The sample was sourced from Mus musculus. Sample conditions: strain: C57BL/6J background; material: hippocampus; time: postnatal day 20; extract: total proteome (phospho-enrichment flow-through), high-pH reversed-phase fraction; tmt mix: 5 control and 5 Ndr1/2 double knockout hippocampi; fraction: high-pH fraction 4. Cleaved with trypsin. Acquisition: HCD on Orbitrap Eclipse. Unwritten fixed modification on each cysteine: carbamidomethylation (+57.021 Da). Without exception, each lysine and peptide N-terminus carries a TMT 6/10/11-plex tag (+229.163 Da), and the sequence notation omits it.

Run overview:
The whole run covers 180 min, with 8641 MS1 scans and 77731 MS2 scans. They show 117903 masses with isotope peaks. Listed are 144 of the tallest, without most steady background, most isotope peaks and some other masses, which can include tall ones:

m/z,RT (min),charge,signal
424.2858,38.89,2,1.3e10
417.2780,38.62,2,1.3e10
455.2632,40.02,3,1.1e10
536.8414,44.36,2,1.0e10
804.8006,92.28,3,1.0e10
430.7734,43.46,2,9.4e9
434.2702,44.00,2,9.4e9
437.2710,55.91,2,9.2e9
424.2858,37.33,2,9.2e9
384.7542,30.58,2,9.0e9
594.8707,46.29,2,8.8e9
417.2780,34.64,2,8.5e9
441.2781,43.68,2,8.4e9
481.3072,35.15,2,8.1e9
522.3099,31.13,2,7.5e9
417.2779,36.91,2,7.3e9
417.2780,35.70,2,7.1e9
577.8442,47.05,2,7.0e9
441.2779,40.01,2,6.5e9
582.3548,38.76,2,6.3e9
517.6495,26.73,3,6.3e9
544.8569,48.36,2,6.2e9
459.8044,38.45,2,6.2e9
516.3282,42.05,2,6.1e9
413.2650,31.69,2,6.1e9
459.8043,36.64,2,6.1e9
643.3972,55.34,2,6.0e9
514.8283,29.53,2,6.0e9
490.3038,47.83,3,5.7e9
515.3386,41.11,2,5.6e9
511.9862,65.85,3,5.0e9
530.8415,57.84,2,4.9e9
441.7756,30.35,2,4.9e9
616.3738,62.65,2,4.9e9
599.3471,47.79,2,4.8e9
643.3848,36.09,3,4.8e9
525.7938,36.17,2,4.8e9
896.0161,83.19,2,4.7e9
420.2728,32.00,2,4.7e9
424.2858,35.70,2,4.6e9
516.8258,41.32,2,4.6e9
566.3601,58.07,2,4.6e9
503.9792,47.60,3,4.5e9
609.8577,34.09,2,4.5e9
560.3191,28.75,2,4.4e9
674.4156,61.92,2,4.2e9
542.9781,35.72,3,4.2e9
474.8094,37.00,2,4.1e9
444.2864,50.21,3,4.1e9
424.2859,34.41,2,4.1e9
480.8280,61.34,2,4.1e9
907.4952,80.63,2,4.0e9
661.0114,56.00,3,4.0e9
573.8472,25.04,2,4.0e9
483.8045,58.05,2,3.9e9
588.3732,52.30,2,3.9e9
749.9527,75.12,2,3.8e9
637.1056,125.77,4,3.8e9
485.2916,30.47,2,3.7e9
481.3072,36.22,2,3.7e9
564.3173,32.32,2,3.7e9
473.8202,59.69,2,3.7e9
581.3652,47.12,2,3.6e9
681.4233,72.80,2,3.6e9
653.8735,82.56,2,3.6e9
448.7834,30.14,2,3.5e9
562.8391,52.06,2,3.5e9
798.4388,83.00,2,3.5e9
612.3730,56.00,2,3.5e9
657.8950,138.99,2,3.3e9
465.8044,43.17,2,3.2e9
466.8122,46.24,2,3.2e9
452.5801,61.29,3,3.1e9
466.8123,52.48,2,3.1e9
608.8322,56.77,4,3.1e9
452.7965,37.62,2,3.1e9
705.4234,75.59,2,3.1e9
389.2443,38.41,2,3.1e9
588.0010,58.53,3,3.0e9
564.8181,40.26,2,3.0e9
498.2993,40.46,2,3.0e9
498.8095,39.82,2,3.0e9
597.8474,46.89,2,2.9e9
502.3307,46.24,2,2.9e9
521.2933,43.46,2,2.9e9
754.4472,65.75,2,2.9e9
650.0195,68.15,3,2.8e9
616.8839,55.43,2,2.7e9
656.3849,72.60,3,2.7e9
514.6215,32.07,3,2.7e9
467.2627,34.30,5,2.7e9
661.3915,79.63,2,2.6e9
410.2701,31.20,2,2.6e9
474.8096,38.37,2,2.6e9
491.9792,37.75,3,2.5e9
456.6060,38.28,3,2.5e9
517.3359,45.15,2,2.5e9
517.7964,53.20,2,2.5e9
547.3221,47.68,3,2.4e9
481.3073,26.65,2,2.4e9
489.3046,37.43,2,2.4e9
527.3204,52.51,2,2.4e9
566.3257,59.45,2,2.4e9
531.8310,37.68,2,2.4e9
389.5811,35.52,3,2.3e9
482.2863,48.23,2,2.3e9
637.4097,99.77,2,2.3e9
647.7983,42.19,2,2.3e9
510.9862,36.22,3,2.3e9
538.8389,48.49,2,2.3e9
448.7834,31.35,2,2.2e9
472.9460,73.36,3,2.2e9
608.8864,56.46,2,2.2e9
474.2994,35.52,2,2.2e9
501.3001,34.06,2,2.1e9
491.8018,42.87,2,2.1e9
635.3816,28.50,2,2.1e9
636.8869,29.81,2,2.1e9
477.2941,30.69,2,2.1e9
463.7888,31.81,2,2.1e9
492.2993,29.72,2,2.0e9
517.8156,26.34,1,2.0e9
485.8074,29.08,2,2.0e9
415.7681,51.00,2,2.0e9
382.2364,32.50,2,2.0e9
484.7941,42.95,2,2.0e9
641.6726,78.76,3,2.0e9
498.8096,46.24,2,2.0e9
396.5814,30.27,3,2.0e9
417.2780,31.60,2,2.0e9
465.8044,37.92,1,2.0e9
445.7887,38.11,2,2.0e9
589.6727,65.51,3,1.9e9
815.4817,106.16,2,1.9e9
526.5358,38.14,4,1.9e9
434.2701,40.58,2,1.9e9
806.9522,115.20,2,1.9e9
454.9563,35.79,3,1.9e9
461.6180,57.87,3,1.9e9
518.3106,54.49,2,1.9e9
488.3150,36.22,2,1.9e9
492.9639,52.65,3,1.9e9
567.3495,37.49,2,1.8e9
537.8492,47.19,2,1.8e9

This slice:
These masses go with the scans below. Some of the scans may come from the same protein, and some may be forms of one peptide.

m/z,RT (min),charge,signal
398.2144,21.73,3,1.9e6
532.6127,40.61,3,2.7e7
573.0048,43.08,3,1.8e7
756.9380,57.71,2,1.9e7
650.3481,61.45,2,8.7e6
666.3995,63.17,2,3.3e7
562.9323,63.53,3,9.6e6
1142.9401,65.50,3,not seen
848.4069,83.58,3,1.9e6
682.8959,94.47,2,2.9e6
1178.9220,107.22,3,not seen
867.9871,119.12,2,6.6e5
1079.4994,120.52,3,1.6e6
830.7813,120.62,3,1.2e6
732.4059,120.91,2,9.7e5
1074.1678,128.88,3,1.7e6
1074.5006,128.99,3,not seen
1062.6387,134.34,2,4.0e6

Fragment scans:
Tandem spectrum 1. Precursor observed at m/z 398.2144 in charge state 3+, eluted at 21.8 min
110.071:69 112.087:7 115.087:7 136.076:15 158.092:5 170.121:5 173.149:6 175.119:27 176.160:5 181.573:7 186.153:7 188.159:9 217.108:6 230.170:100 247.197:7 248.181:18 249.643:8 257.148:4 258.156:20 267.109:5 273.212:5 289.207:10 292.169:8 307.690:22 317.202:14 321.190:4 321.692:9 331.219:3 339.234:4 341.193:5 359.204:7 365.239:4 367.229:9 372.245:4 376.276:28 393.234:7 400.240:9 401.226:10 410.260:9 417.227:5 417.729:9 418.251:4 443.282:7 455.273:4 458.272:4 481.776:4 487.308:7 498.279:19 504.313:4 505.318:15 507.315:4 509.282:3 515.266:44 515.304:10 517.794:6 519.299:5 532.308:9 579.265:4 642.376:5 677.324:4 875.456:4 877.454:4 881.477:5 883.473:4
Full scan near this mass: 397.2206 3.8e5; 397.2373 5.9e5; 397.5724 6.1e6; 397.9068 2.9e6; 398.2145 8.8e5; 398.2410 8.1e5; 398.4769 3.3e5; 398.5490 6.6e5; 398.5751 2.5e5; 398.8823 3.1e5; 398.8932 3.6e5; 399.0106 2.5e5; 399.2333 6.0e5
Shortlist:
1. SM[Oxidation]DVPSRR, probability 99%
From: U2 snRNP-associated SURP motif-containing protein (U2surp, Q6NV83)
Assignments:
* 230.17 = intact tag
* 515.27 = b3-CH4SO
* 175.12 = y1
* 307.69 = y5^2
* 258.16 = y4^2
* 498.28 = y4-NH3
* 317.20 = b1
* 289.21 = a1
* 515.30 = y4
* 401.23 = y3-NH3
* 400.24 = y3-H2O
* 249.64 = y4-NH3^2
* 112.09 = immonium R-NH3
* 341.19 = int(PSR)
* 158.09 = y1-NH3
* 579.27 = b3
* 418.25 = y3
* 331.22 = y2

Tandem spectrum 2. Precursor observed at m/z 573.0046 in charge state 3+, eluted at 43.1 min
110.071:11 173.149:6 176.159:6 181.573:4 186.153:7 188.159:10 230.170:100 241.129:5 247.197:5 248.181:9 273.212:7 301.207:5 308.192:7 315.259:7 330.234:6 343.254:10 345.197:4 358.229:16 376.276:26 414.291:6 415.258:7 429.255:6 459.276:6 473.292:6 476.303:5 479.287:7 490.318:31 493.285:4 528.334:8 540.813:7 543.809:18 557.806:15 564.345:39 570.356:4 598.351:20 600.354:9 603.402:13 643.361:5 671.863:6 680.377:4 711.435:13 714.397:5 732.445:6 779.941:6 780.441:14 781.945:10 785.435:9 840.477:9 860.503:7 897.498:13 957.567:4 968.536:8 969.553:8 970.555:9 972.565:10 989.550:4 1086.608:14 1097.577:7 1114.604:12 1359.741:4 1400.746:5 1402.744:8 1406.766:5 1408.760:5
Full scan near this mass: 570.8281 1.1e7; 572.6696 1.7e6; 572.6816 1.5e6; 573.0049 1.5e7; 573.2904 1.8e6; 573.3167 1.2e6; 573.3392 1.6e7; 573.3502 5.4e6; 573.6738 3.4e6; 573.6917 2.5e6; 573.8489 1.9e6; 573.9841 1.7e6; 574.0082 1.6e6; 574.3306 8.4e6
Shortlist:
1. QTRLEGAEINK, probability 99%
From: Kinesin-like protein KIF2A (Kif2a, P28740)
Assignments:
* 230.17 = intact tag
* 490.32 = y2
* 376.28 = y1
* 598.35 = b3-NH3
* 358.23 = b1
* 557.81 = b8^2
* 1086.61 = a8
* 603.40 = y3
* 711.44 = b4-NH3
* 897.50 = b6-NH3
* 1114.60 = b8
* 840.48 = b5-NH3
* 968.54 = b7-NH3
* 860.50 = y6
* 1097.58 = b8-NH3
* 308.19 = b3^2
* 459.28 = b2
* 732.45 = y4
* 473.29 = y2-NH3
* 330.23 = a1
* 429.26 = b5^2
* 493.29 = b7^2
* 989.55 = y7

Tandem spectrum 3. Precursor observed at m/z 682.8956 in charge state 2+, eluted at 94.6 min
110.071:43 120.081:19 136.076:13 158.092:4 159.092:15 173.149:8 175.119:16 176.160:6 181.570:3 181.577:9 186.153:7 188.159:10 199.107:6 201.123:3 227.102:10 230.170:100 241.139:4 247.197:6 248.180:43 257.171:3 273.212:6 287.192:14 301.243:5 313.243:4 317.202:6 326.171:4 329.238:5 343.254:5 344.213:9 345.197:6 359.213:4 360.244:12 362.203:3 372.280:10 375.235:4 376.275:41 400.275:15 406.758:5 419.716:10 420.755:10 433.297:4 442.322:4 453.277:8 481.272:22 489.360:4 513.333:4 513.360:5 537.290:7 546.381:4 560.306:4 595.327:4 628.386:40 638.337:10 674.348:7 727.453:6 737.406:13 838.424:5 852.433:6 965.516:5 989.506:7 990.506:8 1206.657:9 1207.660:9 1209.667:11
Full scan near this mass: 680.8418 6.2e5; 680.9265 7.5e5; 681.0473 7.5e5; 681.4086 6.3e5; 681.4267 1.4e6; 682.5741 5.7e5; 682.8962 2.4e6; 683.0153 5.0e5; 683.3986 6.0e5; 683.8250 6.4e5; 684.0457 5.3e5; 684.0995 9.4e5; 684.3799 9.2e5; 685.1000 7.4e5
Shortlist:
1. GIIDDVM[Oxidation]K, probability 80%
2. GIIDVDM[Oxidation]K, probability 20%
From: Centrosomal protein of 76 kDa (Cep76, Q0VEJ0), if the peptide is right
Assignments (top candidate):
* 230.17 = intact tag
* 376.28 = y1
* 628.39 = b4
* 400.28 = b2
* 287.19 = b1
* 737.41 = y4
* 372.28 = a2
* 852.43 = y5
* 513.36 = b3
* 965.52 = y6

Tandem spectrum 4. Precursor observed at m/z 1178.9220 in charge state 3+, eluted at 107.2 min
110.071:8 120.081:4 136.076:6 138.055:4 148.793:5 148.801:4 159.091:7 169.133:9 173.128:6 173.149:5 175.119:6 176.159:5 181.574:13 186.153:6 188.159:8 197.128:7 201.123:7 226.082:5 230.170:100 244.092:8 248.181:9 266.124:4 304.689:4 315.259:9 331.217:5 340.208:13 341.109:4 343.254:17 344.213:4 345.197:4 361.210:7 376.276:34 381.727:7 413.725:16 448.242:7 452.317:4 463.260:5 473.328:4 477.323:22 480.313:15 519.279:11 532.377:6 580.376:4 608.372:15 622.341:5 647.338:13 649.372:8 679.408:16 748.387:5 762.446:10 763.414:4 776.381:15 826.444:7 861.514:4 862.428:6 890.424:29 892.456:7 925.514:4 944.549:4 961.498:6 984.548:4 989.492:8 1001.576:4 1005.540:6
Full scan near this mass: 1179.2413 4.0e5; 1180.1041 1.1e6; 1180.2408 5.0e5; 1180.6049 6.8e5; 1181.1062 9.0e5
Shortlist:
1. IHQAM[Oxidation]VTSLNEDNESVTVEWIENGDTK selected as M+1, probability 90%
From: Kinesin-like protein KIF2A (Kif2a, P28740)
Assignments:
* 230.17 = intact tag
* 376.28 = y1
* 477.32 = y2
* 343.25 = b1
* 413.73 = b5^2
* 679.41 = b4
* 608.37 = b3
* 480.31 = b2
* 340.21 = b4^2
* 762.45 = b5-CH4SO
* 315.26 = a1
* 649.37 = y4
* 110.07 = immonium H
* 826.44 = b5
* 159.09 = immonium W
* 892.46 = y6
* 1005.54 = y7
* 463.26 = b6^2
* 304.69 = b3^2
* 861.51 = b6-CH4SO
* 763.41 = y5
* 580.38 = a3
* 452.32 = a2
* 925.51 = b6

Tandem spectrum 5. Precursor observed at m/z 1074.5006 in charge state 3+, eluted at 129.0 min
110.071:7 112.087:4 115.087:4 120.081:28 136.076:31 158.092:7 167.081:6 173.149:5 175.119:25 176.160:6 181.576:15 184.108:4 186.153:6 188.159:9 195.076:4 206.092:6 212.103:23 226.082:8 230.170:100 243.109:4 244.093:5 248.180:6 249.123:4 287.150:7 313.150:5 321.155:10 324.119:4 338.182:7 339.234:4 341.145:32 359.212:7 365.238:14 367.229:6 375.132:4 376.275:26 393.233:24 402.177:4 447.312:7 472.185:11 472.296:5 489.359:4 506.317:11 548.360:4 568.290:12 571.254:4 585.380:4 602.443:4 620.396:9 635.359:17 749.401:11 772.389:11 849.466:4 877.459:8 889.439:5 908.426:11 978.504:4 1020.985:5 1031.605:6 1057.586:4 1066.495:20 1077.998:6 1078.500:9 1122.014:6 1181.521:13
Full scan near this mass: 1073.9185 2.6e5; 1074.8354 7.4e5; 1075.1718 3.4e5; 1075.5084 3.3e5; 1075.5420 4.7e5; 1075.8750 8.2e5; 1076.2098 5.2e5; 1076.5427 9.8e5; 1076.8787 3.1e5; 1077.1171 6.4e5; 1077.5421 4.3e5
Shortlist:
1. YLENQTFRFDYAFDDSAPNEMVYR selected as M+1, probability 99%
From: Kinesin-like protein KIF2A (Kif2a, P28740)
Assignments:
* 230.17 = intact tag
* 341.15 = int(PNE)
* 136.08 = immonium Y
* 120.08 = immonium F
* 175.12 = y1
* 393.23 = b1
* 212.10 = int(PN)
* 1066.50 = y9
* 635.36 = b3
* 365.24 = a1
* 1181.52 = y10
* 568.29 = y4
* 908.43 = y7
* 506.32 = b2
* 472.19 = int(PNEM)
* 772.39 = b10^2
* 749.40 = b4
* 321.16 = y2-NH3
* 1078.50 = b15^2 13C
* 226.08 = int(EN-H2O)
* 877.46 = b5
* 338.18 = y2
* 158.09 = y1-NH3
* 1078.00 = b15^2
* 244.09 = int(EN)
* 889.44 = b12^2
* 571.25 = int(PNEMV)
* 375.13 = int(NEM)
* 978.50 = b6
* 184.11 = int(PN-CO)
* 112.09 = immonium R-NH3
* 849.47 = a5
* 249.12 = int(TF)
* 243.11 = int(NQ)

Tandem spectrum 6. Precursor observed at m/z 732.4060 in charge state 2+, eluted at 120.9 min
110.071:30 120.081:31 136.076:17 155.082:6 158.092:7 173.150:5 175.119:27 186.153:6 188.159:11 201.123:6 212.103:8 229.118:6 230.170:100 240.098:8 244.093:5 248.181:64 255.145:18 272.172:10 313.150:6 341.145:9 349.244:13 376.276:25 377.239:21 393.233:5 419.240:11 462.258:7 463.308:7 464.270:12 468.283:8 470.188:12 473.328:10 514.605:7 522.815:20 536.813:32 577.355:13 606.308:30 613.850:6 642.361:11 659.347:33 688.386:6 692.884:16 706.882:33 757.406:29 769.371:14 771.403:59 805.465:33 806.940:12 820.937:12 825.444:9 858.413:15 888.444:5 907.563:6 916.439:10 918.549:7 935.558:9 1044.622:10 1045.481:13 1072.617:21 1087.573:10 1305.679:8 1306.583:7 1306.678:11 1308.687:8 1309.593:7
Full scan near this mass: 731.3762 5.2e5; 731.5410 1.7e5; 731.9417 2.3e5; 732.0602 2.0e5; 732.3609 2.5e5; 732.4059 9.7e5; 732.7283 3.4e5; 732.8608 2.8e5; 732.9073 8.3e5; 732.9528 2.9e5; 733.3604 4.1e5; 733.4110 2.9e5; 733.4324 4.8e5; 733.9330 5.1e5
Shortlist:
1. FSLIDLAGNER, probability 99%
From: Kinesin-like protein KIF2A (Kif2a, P28740)
Assignments:
* 230.17 = intact tag
* 659.35 = y6
* 805.47 = b5
* 120.08 = immonium F
* 175.12 = y1
* 377.24 = b1
* 349.24 = a1
* 577.36 = b3
* 464.27 = b2
* 1087.57 = y10
* 158.09 = y1-NH3
* 918.55 = b6

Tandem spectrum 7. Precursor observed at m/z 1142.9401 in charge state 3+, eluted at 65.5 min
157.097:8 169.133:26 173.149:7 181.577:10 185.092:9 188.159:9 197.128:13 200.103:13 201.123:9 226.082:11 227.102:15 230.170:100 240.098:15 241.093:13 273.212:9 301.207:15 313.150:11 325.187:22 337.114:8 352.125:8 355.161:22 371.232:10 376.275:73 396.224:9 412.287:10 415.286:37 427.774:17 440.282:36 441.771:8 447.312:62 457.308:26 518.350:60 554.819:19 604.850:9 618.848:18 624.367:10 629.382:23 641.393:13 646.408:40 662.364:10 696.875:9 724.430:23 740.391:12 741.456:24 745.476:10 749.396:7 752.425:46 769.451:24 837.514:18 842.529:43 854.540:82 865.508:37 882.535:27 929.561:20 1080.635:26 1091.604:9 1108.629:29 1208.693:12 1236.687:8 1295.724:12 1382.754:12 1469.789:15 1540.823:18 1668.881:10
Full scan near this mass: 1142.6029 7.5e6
Shortlist:
1. ARPSQLPEQSSSAQQNGSVSDISPVQAAK selected as M+1, probability 98%
From: Kinesin-like protein KIF2A (Kif2a, P28740)
Assignments:
* 230.17 = intact tag
* 854.54 = a6
* 376.28 = y1
* 447.31 = y2
* 518.35 = y3
* 752.43 = b5-NH3
* 842.53 = y6
* 646.41 = y4
* 865.51 = b6-NH3
* 440.28 = b2-NH3
* 1108.63 = b8
* 882.54 = b6
* 1080.64 = a8
* 169.13 = int(PV-CO)
* 457.31 = b2
* 769.45 = b5
* 741.46 = a5
* 629.38 = y4-NH3
* 325.19 = int(PVQ)
* 355.16 = int(PEQ)
* 929.56 = y7
* 554.82 = b8^2
* 618.85 = b9^2
* 227.10 = int(PE)
* 301.21 = b1
* 197.13 = int(PV)
* 200.10 = int(AQ)
* 641.39 = b4
* 740.39 = b12-H2O^2
* 1208.69 = a9
* 313.15 = int(PSQ)
* 624.37 = b4-NH3
* 662.36 = b10^2
* 745.48 = y5
* 1091.60 = b8-NH3
* 273.21 = a1
* 696.88 = b11-H2O^2
* 396.22 = int(PVQA)
* 201.12 = int(IS)
* 185.09 = int(PS)
* 441.77 = b6^2
* 157.10 = int(PS-CO)
* 1236.69 = b9
* 749.40 = b12^2

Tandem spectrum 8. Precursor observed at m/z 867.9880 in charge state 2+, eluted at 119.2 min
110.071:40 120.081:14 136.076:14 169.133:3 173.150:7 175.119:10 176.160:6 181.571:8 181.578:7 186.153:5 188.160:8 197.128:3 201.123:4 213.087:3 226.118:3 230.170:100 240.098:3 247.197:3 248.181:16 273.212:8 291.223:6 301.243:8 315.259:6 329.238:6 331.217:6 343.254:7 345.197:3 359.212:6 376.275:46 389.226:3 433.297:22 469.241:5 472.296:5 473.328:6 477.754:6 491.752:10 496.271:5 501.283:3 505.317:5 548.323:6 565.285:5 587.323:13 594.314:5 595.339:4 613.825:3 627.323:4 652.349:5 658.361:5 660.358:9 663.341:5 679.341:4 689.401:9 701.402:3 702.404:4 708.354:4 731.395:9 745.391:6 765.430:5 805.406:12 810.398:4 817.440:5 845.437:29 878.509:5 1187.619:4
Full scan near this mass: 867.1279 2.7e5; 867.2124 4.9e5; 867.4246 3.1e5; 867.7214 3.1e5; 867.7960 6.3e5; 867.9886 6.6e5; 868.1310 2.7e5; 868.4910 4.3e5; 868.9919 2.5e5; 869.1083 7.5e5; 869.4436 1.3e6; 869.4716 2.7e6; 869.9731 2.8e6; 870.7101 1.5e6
Shortlist:
1. LEDASILCLDK, probability 90%
From: Guanylate cyclase soluble subunit alpha-1 (Gucy1a1, Q9ERL9)
Assignments:
* 230.17 = intact tag
* 376.28 = y1
* 587.32 = b3
* 343.25 = b1
* 315.26 = a1
* 745.39 = b5
* 658.36 = b4
* 472.30 = b2

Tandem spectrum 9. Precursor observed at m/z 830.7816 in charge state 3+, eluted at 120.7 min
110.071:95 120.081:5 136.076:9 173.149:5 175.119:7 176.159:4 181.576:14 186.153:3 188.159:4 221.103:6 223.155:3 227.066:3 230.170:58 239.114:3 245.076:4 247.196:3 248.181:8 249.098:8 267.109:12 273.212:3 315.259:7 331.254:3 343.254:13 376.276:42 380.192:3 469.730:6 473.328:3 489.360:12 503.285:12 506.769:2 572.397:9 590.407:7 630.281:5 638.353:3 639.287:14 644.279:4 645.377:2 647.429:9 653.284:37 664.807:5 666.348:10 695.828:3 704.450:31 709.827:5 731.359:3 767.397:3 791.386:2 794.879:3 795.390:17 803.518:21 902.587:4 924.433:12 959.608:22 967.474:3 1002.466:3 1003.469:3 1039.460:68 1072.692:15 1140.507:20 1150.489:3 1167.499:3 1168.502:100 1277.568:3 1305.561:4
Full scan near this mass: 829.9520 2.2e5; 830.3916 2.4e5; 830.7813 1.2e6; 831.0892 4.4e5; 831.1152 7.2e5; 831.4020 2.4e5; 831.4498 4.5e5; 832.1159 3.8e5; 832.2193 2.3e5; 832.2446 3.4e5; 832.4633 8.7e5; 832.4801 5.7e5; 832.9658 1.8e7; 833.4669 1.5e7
Shortlist:
1. ICYEEDEHILGVVGGTLK, probability 99%
From: Guanylate cyclase soluble subunit alpha-1 (Gucy1a1, Q9ERL9)
Assignments:
* 1168.50 = b7
* 110.07 = immonium H
* 1039.46 = b6
* 230.17 = intact tag
* 376.28 = y1
* 653.28 = b8^2
* 704.45 = y5
* 959.61 = y8
* 803.52 = y6
* 1140.51 = a7
* 795.39 = b4
* 1072.69 = y9
* 343.25 = b1
* 267.11 = int(EH)
* 503.29 = b2
* 924.43 = b5
* 489.36 = y2
* 666.35 = b3
* 136.08 = immonium Y
* 647.43 = y4
* 572.40 = y3-H2O
* 249.10 = int(EH-H2O)
* 315.26 = a1
* 590.41 = y3
* 709.83 = b9^2
* 245.08 = int(ED)
* 644.28 = b8-H2O^2
* 1305.56 = b8
* 902.59 = y7
* 794.88 = b11^2
* 380.19 = int(EHI)
* 638.35 = a3
* 767.40 = a4
* 239.11 = int(EH-CO)
* 227.07 = int(ED-H2O)
* 1150.49 = b7-H2O
* 1277.57 = a8

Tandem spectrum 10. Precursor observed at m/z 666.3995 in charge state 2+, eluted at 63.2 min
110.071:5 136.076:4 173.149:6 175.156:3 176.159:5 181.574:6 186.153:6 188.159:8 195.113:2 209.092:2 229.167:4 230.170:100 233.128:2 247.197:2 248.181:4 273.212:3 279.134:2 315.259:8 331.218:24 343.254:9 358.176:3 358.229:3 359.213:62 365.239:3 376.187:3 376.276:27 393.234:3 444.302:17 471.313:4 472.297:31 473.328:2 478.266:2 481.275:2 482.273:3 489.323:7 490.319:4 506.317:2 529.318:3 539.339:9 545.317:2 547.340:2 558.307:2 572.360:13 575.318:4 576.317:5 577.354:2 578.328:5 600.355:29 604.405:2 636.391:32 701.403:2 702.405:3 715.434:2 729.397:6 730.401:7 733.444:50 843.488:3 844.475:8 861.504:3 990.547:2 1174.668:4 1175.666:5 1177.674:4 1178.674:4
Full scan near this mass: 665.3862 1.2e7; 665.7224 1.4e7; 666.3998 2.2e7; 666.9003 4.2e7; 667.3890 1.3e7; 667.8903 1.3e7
Against scan 2, this peptide measures about 385.21 Da lighter. Recurring here: that scan's y1 and y2. Moved by the same mass: scan 2's b8 to 729.40 (b5 here).
Shortlist:
1. LEGAEINK, probability 99%
From: Kinesin-like protein KIF2A (Kif2a, P28740) (or a close relative)
Assignments:
* 230.17 = intact tag
* 472.30 = b2
* 600.36 = b4
* 376.28 = y1
* 444.30 = a2
* 572.36 = a4
* 343.25 = b1
* 315.26 = a1
* 729.40 = b5
* 490.32 = y2
* 529.32 = b3
* 701.40 = a5

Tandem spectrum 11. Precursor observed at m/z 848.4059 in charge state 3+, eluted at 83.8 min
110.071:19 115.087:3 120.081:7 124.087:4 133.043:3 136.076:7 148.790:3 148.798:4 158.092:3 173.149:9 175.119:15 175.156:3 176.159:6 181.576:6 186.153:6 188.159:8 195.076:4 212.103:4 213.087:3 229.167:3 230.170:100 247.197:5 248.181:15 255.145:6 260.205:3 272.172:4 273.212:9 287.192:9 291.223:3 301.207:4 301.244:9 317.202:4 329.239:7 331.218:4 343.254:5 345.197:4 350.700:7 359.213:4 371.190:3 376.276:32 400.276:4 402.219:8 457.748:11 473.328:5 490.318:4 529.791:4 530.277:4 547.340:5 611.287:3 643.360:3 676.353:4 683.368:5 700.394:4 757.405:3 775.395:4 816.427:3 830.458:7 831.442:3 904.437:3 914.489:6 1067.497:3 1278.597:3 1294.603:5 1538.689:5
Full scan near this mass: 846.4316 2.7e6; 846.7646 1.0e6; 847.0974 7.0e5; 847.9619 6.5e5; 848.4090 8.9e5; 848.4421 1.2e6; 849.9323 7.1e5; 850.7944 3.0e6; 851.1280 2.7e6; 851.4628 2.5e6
Shortlist:
1. RAQDVDATNPNYEIM[Oxidation]CMIR selected as M+1, probability 50%
2. RAQDVDATNPNYEIMCM[Oxidation]IR selected as M+1, probability 10%
3. other, probability 40%
From: Kinesin-like protein KIF2A (Kif2a, P28740), if the peptide is right
Assignments (top candidate):
* 230.17 = intact tag
* 175.12 = y1
* 457.75 = b6^2
* 402.22 = y3-NH3
* 136.08 = immonium Y
* 350.70 = b4^2
* 914.49 = b6
* 683.37 = b4-NH3
* 775.40 = y6-CH4SO
* 700.39 = b4
* 1278.60 = y10-CH4SO
* 133.04 = immonium C(cam)
* 1067.50 = y8-CH4SO
* 904.44 = y7-CH4SO
* 158.09 = y1-NH3

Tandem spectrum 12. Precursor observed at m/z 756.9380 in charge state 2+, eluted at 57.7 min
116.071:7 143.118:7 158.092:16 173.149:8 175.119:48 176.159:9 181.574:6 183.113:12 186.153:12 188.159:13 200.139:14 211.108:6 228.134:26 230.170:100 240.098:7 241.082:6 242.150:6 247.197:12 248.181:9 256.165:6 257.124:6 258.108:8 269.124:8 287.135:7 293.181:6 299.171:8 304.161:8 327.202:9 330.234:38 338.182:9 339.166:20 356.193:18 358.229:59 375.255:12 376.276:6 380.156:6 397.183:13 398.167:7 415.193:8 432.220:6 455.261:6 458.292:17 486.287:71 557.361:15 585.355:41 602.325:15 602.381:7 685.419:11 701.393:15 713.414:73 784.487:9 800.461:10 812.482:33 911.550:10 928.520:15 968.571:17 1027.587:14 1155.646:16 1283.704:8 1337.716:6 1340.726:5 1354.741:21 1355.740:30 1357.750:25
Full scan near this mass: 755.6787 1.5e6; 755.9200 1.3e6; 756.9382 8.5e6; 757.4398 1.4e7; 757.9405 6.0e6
Shortlist:
1. QQVQVVGLQER, probability 99%
From: Kinesin-like protein KIF2A (Kif2a, P28740)
Assignments:
* 230.17 = intact tag
* 713.41 = b4
* 486.29 = b2
* 358.23 = b1
* 175.12 = y1
* 585.36 = b3
* 330.23 = a1
* 812.48 = b5
* 228.13 = int(QV)
* 356.19 = int(QVQ)
* 968.57 = b7
* 458.29 = a2
* 1155.65 = y10
* 158.09 = y1-NH3
* 701.39 = y6
* 602.33 = y5
* 928.52 = y8
* 557.36 = a3
* 1027.59 = y9
* 200.14 = int(QV-CO)
* 685.42 = a4
* 800.46 = y7
* 911.55 = b6
* 327.20 = int(VQV)
* 784.49 = a5
* 258.11 = int(QE)
* 299.17 = int(GLQ)
* 304.16 = y2
* 415.19 = y3-NH3
* 287.14 = y2-NH3
* 240.10 = int(QE-H2O)
* 455.26 = int(QVQV)
* 242.15 = int(LQ)
* 432.22 = y3
* 256.17 = int(VVG)

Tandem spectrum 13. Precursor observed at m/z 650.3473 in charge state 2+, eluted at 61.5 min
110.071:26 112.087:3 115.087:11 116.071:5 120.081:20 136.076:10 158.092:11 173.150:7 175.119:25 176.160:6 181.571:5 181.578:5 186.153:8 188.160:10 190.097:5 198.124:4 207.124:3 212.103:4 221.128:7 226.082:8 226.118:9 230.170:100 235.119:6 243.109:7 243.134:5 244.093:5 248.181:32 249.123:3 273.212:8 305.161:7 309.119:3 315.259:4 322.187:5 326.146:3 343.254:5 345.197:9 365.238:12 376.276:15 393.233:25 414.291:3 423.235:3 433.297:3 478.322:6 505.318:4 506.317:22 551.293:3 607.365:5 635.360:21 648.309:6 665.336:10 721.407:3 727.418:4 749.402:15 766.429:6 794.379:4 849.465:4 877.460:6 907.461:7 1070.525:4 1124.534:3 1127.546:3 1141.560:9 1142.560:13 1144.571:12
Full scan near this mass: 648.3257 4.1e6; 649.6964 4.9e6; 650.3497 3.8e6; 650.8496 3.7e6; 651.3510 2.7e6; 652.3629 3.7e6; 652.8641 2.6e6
Shortlist:
1. YLENQTFR, probability 99%
From: Kinesin-like protein KIF2A (Kif2a, P28740)
Assignments:
* 230.17 = intact tag
* 393.23 = b1
* 175.12 = y1
* 506.32 = b2
* 635.36 = b3
* 120.08 = immonium F
* 749.40 = b4
* 365.24 = a1
* 158.09 = y1-NH3
* 665.34 = y5
* 136.08 = immonium Y
* 907.46 = y7
* 305.16 = y2-NH3
* 877.46 = b5
* 648.31 = y5-NH3
* 478.32 = a2
* 322.19 = y2
* 607.37 = a3
* 794.38 = y6
* 849.47 = a5
* 423.24 = y3
* 551.29 = y4
* 112.09 = immonium R-NH3
* 721.41 = a4

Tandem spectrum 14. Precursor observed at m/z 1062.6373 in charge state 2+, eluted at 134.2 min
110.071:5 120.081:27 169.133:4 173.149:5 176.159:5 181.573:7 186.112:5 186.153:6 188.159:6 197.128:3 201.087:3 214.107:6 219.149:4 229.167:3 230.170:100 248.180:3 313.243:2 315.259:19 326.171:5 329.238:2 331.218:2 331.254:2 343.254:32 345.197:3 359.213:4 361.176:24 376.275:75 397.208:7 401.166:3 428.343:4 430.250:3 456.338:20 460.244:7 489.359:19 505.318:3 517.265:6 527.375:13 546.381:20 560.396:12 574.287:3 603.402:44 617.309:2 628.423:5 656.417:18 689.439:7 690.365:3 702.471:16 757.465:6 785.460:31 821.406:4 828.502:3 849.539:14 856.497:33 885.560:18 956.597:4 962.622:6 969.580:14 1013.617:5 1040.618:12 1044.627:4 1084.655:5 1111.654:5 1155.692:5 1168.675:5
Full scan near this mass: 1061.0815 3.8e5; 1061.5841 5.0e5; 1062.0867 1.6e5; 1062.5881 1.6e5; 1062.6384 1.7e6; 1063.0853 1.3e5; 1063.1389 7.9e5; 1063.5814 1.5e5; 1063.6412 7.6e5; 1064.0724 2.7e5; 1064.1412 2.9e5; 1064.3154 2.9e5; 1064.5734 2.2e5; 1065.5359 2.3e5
Shortlist:
1. IIAEEAIAAGAPVEALK, probability 99%
From: Guanylate cyclase soluble subunit alpha-1 (Gucy1a1, Q9ERL9)
Assignments:
* 230.17 = intact tag
* 376.28 = y1
* 856.50 = b6
* 343.25 = b1
* 785.46 = b5
* 456.34 = b2
* 315.26 = a1
* 489.36 = y2
* 885.56 = y6
* 656.42 = b4
* 969.58 = b7
* 527.38 = b3
* 560.40 = y3
* 1040.62 = b8
* 689.44 = y4
* 397.21 = int(APVE)
* 757.47 = a5
* 1013.62 = y8
* 326.17 = int(PVE)
* 1155.69 = y10
* 1084.66 = y9
* 628.42 = a4
* 1168.68 = b10
* 1111.65 = b9
* 169.13 = int(PV-CO)
* 956.60 = y7
* 428.34 = a2
* 828.50 = a6
* 197.13 = int(PV)
* 401.17 = int(AEEA)
* 201.09 = int(AE)

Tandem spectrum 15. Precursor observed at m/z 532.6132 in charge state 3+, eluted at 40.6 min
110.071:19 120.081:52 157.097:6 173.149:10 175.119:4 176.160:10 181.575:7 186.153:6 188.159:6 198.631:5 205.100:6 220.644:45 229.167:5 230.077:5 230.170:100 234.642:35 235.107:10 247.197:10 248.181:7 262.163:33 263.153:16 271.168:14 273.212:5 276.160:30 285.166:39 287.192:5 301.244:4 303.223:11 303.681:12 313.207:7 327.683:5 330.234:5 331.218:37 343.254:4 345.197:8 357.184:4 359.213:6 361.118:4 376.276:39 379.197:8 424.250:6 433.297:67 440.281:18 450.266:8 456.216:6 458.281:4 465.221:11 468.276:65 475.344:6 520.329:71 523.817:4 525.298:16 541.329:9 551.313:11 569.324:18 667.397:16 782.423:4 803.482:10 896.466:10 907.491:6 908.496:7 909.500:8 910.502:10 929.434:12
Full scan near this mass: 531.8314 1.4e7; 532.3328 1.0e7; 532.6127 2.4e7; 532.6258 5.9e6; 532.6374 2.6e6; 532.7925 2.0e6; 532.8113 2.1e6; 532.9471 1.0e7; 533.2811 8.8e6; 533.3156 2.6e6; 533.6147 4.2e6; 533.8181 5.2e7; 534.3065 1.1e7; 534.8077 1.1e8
Shortlist:
1. THTMGGDFSGK, probability 99%
From: Kinesin-like protein KIF2A (Kif2a, P28740)
Assignments:
* 230.17 = intact tag
* 520.33 = y3
* 433.30 = y2
* 468.28 = b2
* 120.08 = immonium F
* 285.17 = b3^2
* 376.28 = y1
* 331.22 = b1
* 234.64 = b2^2
* 276.16 = b3-H2O^2
* 110.07 = immonium H
* 569.32 = b3
* 440.28 = a2
* 667.40 = y4
* 929.43 = b7
* 551.31 = b3-H2O
* 465.22 = b7^2
* 303.22 = a1
* 896.47 = y7
* 235.11 = int(FS)
* 541.33 = a3
* 450.27 = b2-H2O
* 379.20 = b5^2
* 456.22 = b7-H2O^2
* 230.08 = int(GGD)
* 361.12 = int(MGGD)
* 782.42 = y5

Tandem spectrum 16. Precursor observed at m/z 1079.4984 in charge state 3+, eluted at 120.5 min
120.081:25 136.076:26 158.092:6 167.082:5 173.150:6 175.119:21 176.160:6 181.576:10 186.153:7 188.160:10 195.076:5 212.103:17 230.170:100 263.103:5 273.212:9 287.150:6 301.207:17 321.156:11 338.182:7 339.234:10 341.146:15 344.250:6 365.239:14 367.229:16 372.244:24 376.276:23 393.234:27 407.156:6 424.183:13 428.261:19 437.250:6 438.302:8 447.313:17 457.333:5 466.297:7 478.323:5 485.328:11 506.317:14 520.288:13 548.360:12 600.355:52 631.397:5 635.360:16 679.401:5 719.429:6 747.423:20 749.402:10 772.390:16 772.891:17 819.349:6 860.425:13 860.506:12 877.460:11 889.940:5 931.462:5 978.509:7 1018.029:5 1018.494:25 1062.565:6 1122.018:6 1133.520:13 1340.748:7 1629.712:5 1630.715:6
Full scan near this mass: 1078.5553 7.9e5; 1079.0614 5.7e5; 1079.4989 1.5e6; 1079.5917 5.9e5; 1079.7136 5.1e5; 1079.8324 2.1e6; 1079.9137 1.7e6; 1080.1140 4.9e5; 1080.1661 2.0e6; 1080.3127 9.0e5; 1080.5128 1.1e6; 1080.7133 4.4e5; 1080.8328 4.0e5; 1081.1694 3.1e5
Relative to scan 13, the neutral mass is about 1936.79 Da heavier. Shared peaks include scan 13's b1, b2, b3, b4, b5 and y1.
Shortlist:
1. YLENQTFRFDYAFDDSAPNEM[Oxidation]VYR, probability 90%
From: Kinesin-like protein KIF2A (Kif2a, P28740)
Assignments:
* 230.17 = intact tag
* 393.23 = b1
* 136.08 = immonium Y
* 120.08 = immonium F
* 1018.49 = y9-CH4SO
* 175.12 = y1
* 772.89 = b10^2 13C
* 772.39 = b10^2
* 635.36 = b3
* 341.15 = int(PNE)
* 365.24 = a1
* 506.32 = b2
* 1133.52 = y10-CH4SO
* 860.43 = y7-CH4SO
* 520.29 = y4-CH4SO
* 877.46 = b5
* 321.16 = y2-NH3
* 749.40 = b4
* 338.18 = y2
* 978.51 = b6
* 1630.72 = y14-CH4SO 13C
* 158.09 = y1-NH3
* 437.25 = y3
* 1629.71 = y14-CH4SO
* 478.32 = a2
* 931.46 = y8-CH4SO

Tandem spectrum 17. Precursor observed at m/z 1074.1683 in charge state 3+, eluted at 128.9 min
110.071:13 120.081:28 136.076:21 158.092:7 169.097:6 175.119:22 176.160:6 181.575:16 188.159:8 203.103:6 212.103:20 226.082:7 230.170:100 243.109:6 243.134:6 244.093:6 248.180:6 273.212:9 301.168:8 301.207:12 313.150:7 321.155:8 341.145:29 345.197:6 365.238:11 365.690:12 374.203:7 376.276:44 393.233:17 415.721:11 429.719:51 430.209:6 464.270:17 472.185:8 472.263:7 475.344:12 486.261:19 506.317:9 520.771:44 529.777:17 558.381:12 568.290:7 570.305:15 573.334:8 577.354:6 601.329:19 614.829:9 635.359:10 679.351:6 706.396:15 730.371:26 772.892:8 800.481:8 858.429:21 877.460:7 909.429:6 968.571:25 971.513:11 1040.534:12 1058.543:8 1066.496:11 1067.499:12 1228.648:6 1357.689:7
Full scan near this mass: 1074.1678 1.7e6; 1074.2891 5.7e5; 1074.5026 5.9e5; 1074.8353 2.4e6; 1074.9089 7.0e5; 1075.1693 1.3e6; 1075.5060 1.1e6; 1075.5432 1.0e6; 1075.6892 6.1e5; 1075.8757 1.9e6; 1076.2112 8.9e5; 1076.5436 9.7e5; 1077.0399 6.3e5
Relative to scan 16, this peptide measures about 15.99 Da lighter. The peaks in common include that scan's b1, b2, b3, b5 and y1.
Shortlist:
1. YLENQTFRFDYAFDDSAPNEMVYR, probability 90%
From: Kinesin-like protein KIF2A (Kif2a, P28740)
Assignments:
* 230.17 = intact tag
* 120.08 = immonium F
* 175.12 = y1
* 136.08 = immonium Y
* 393.23 = b1
* 1067.50 = y9 13C
* 1066.50 = y9
* 365.24 = a1
* 635.36 = b3
* 506.32 = b2
* 321.16 = y2-NH3
* 568.29 = y4
* 877.46 = b5
* 158.09 = y1-NH3

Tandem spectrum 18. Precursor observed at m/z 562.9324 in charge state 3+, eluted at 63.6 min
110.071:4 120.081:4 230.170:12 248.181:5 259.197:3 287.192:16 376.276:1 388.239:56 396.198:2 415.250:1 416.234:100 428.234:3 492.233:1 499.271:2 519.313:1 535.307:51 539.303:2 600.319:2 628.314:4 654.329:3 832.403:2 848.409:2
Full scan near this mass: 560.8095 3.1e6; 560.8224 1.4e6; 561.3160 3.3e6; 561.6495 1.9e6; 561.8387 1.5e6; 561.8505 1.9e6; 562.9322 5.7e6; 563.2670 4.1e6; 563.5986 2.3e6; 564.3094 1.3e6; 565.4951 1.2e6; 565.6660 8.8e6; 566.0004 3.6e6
Shortlist:
1. EGPMFEAM[Oxidation]IM[Oxidation]NR, probability 45%
2. EGPM[Oxidation]FEAM[Oxidation]IMNR, probability 10%
3. other, probability 45%
From: U2 snRNP-associated SURP motif-containing protein (U2surp, Q6NV83), if the peptide is right
Assignments (top candidate):
* 416.23 = b2
* 388.24 = a2
* 230.17 = intact tag
* 120.08 = immonium F
* 832.40 = y7-CH4SO

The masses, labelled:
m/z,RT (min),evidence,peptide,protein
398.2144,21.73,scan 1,SM[Oxidation]DVPSRR,U2surp
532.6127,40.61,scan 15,THTMGGDFSGK,Kif2a
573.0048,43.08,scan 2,QTRLEGAEINK,Kif2a
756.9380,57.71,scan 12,QQVQVVGLQER,Kif2a
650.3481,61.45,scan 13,YLENQTFR,Kif2a
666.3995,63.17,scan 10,LEGAEINK,Kif2a (or a close relative)
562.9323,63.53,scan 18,EGPMFEAM[Oxidation]IM[Oxidation]NR (only a guess),"U2surp, if the peptide is right"
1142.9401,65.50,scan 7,ARPSQLPEQSSSAQQNGSVSDISPVQAAK selected as M+1,Kif2a
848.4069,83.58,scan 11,RAQDVDATNPNYEIM[Oxidation]CMIR selected as M+1 (only a guess),"Kif2a, if the peptide is right"
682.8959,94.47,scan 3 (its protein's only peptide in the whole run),GIIDDVM[Oxidation]K (uncertain),"Cep76, if the peptide is right (rests on one peptide)"
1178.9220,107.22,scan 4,IHQAM[Oxidation]VTSLNEDNESVTVEWIENGDTK selected as M+1,Kif2a
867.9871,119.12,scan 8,LEDASILCLDK,Gucy1a1
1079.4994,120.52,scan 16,YLENQTFRFDYAFDDSAPNEM[Oxidation]VYR,Kif2a
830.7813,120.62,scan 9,ICYEEDEHILGVVGGTLK,Gucy1a1
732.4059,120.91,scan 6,FSLIDLAGNER,Kif2a
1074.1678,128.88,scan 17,YLENQTFRFDYAFDDSAPNEMVYR,Kif2a
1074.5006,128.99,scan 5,YLENQTFRFDYAFDDSAPNEMVYR selected as M+1,Kif2a
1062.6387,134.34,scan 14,IIAEEAIAAGAPVEALK,Gucy1a1

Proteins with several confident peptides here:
- Scans 2, 4, 5, 6, 7, 10, 12, 13, 15, 16 and 17: 9 peptides of Kinesin-like protein KIF2A (Kif2a, P28740). These scans cover residues 24-50, 117-145, 267-290, 319-329, 391-401, 452-462 and 472-482 of its 705 residues. 1 of the peptides could also come from a close relative. Scan 11 may belong here too.
- Scans 8, 9 and 14: 3 peptides of Guanylate cyclase soluble subunit alpha-1 (Gucy1a1, Q9ERL9). These scans cover residues 117-133, 143-160 and 185-195 of its 691 residues.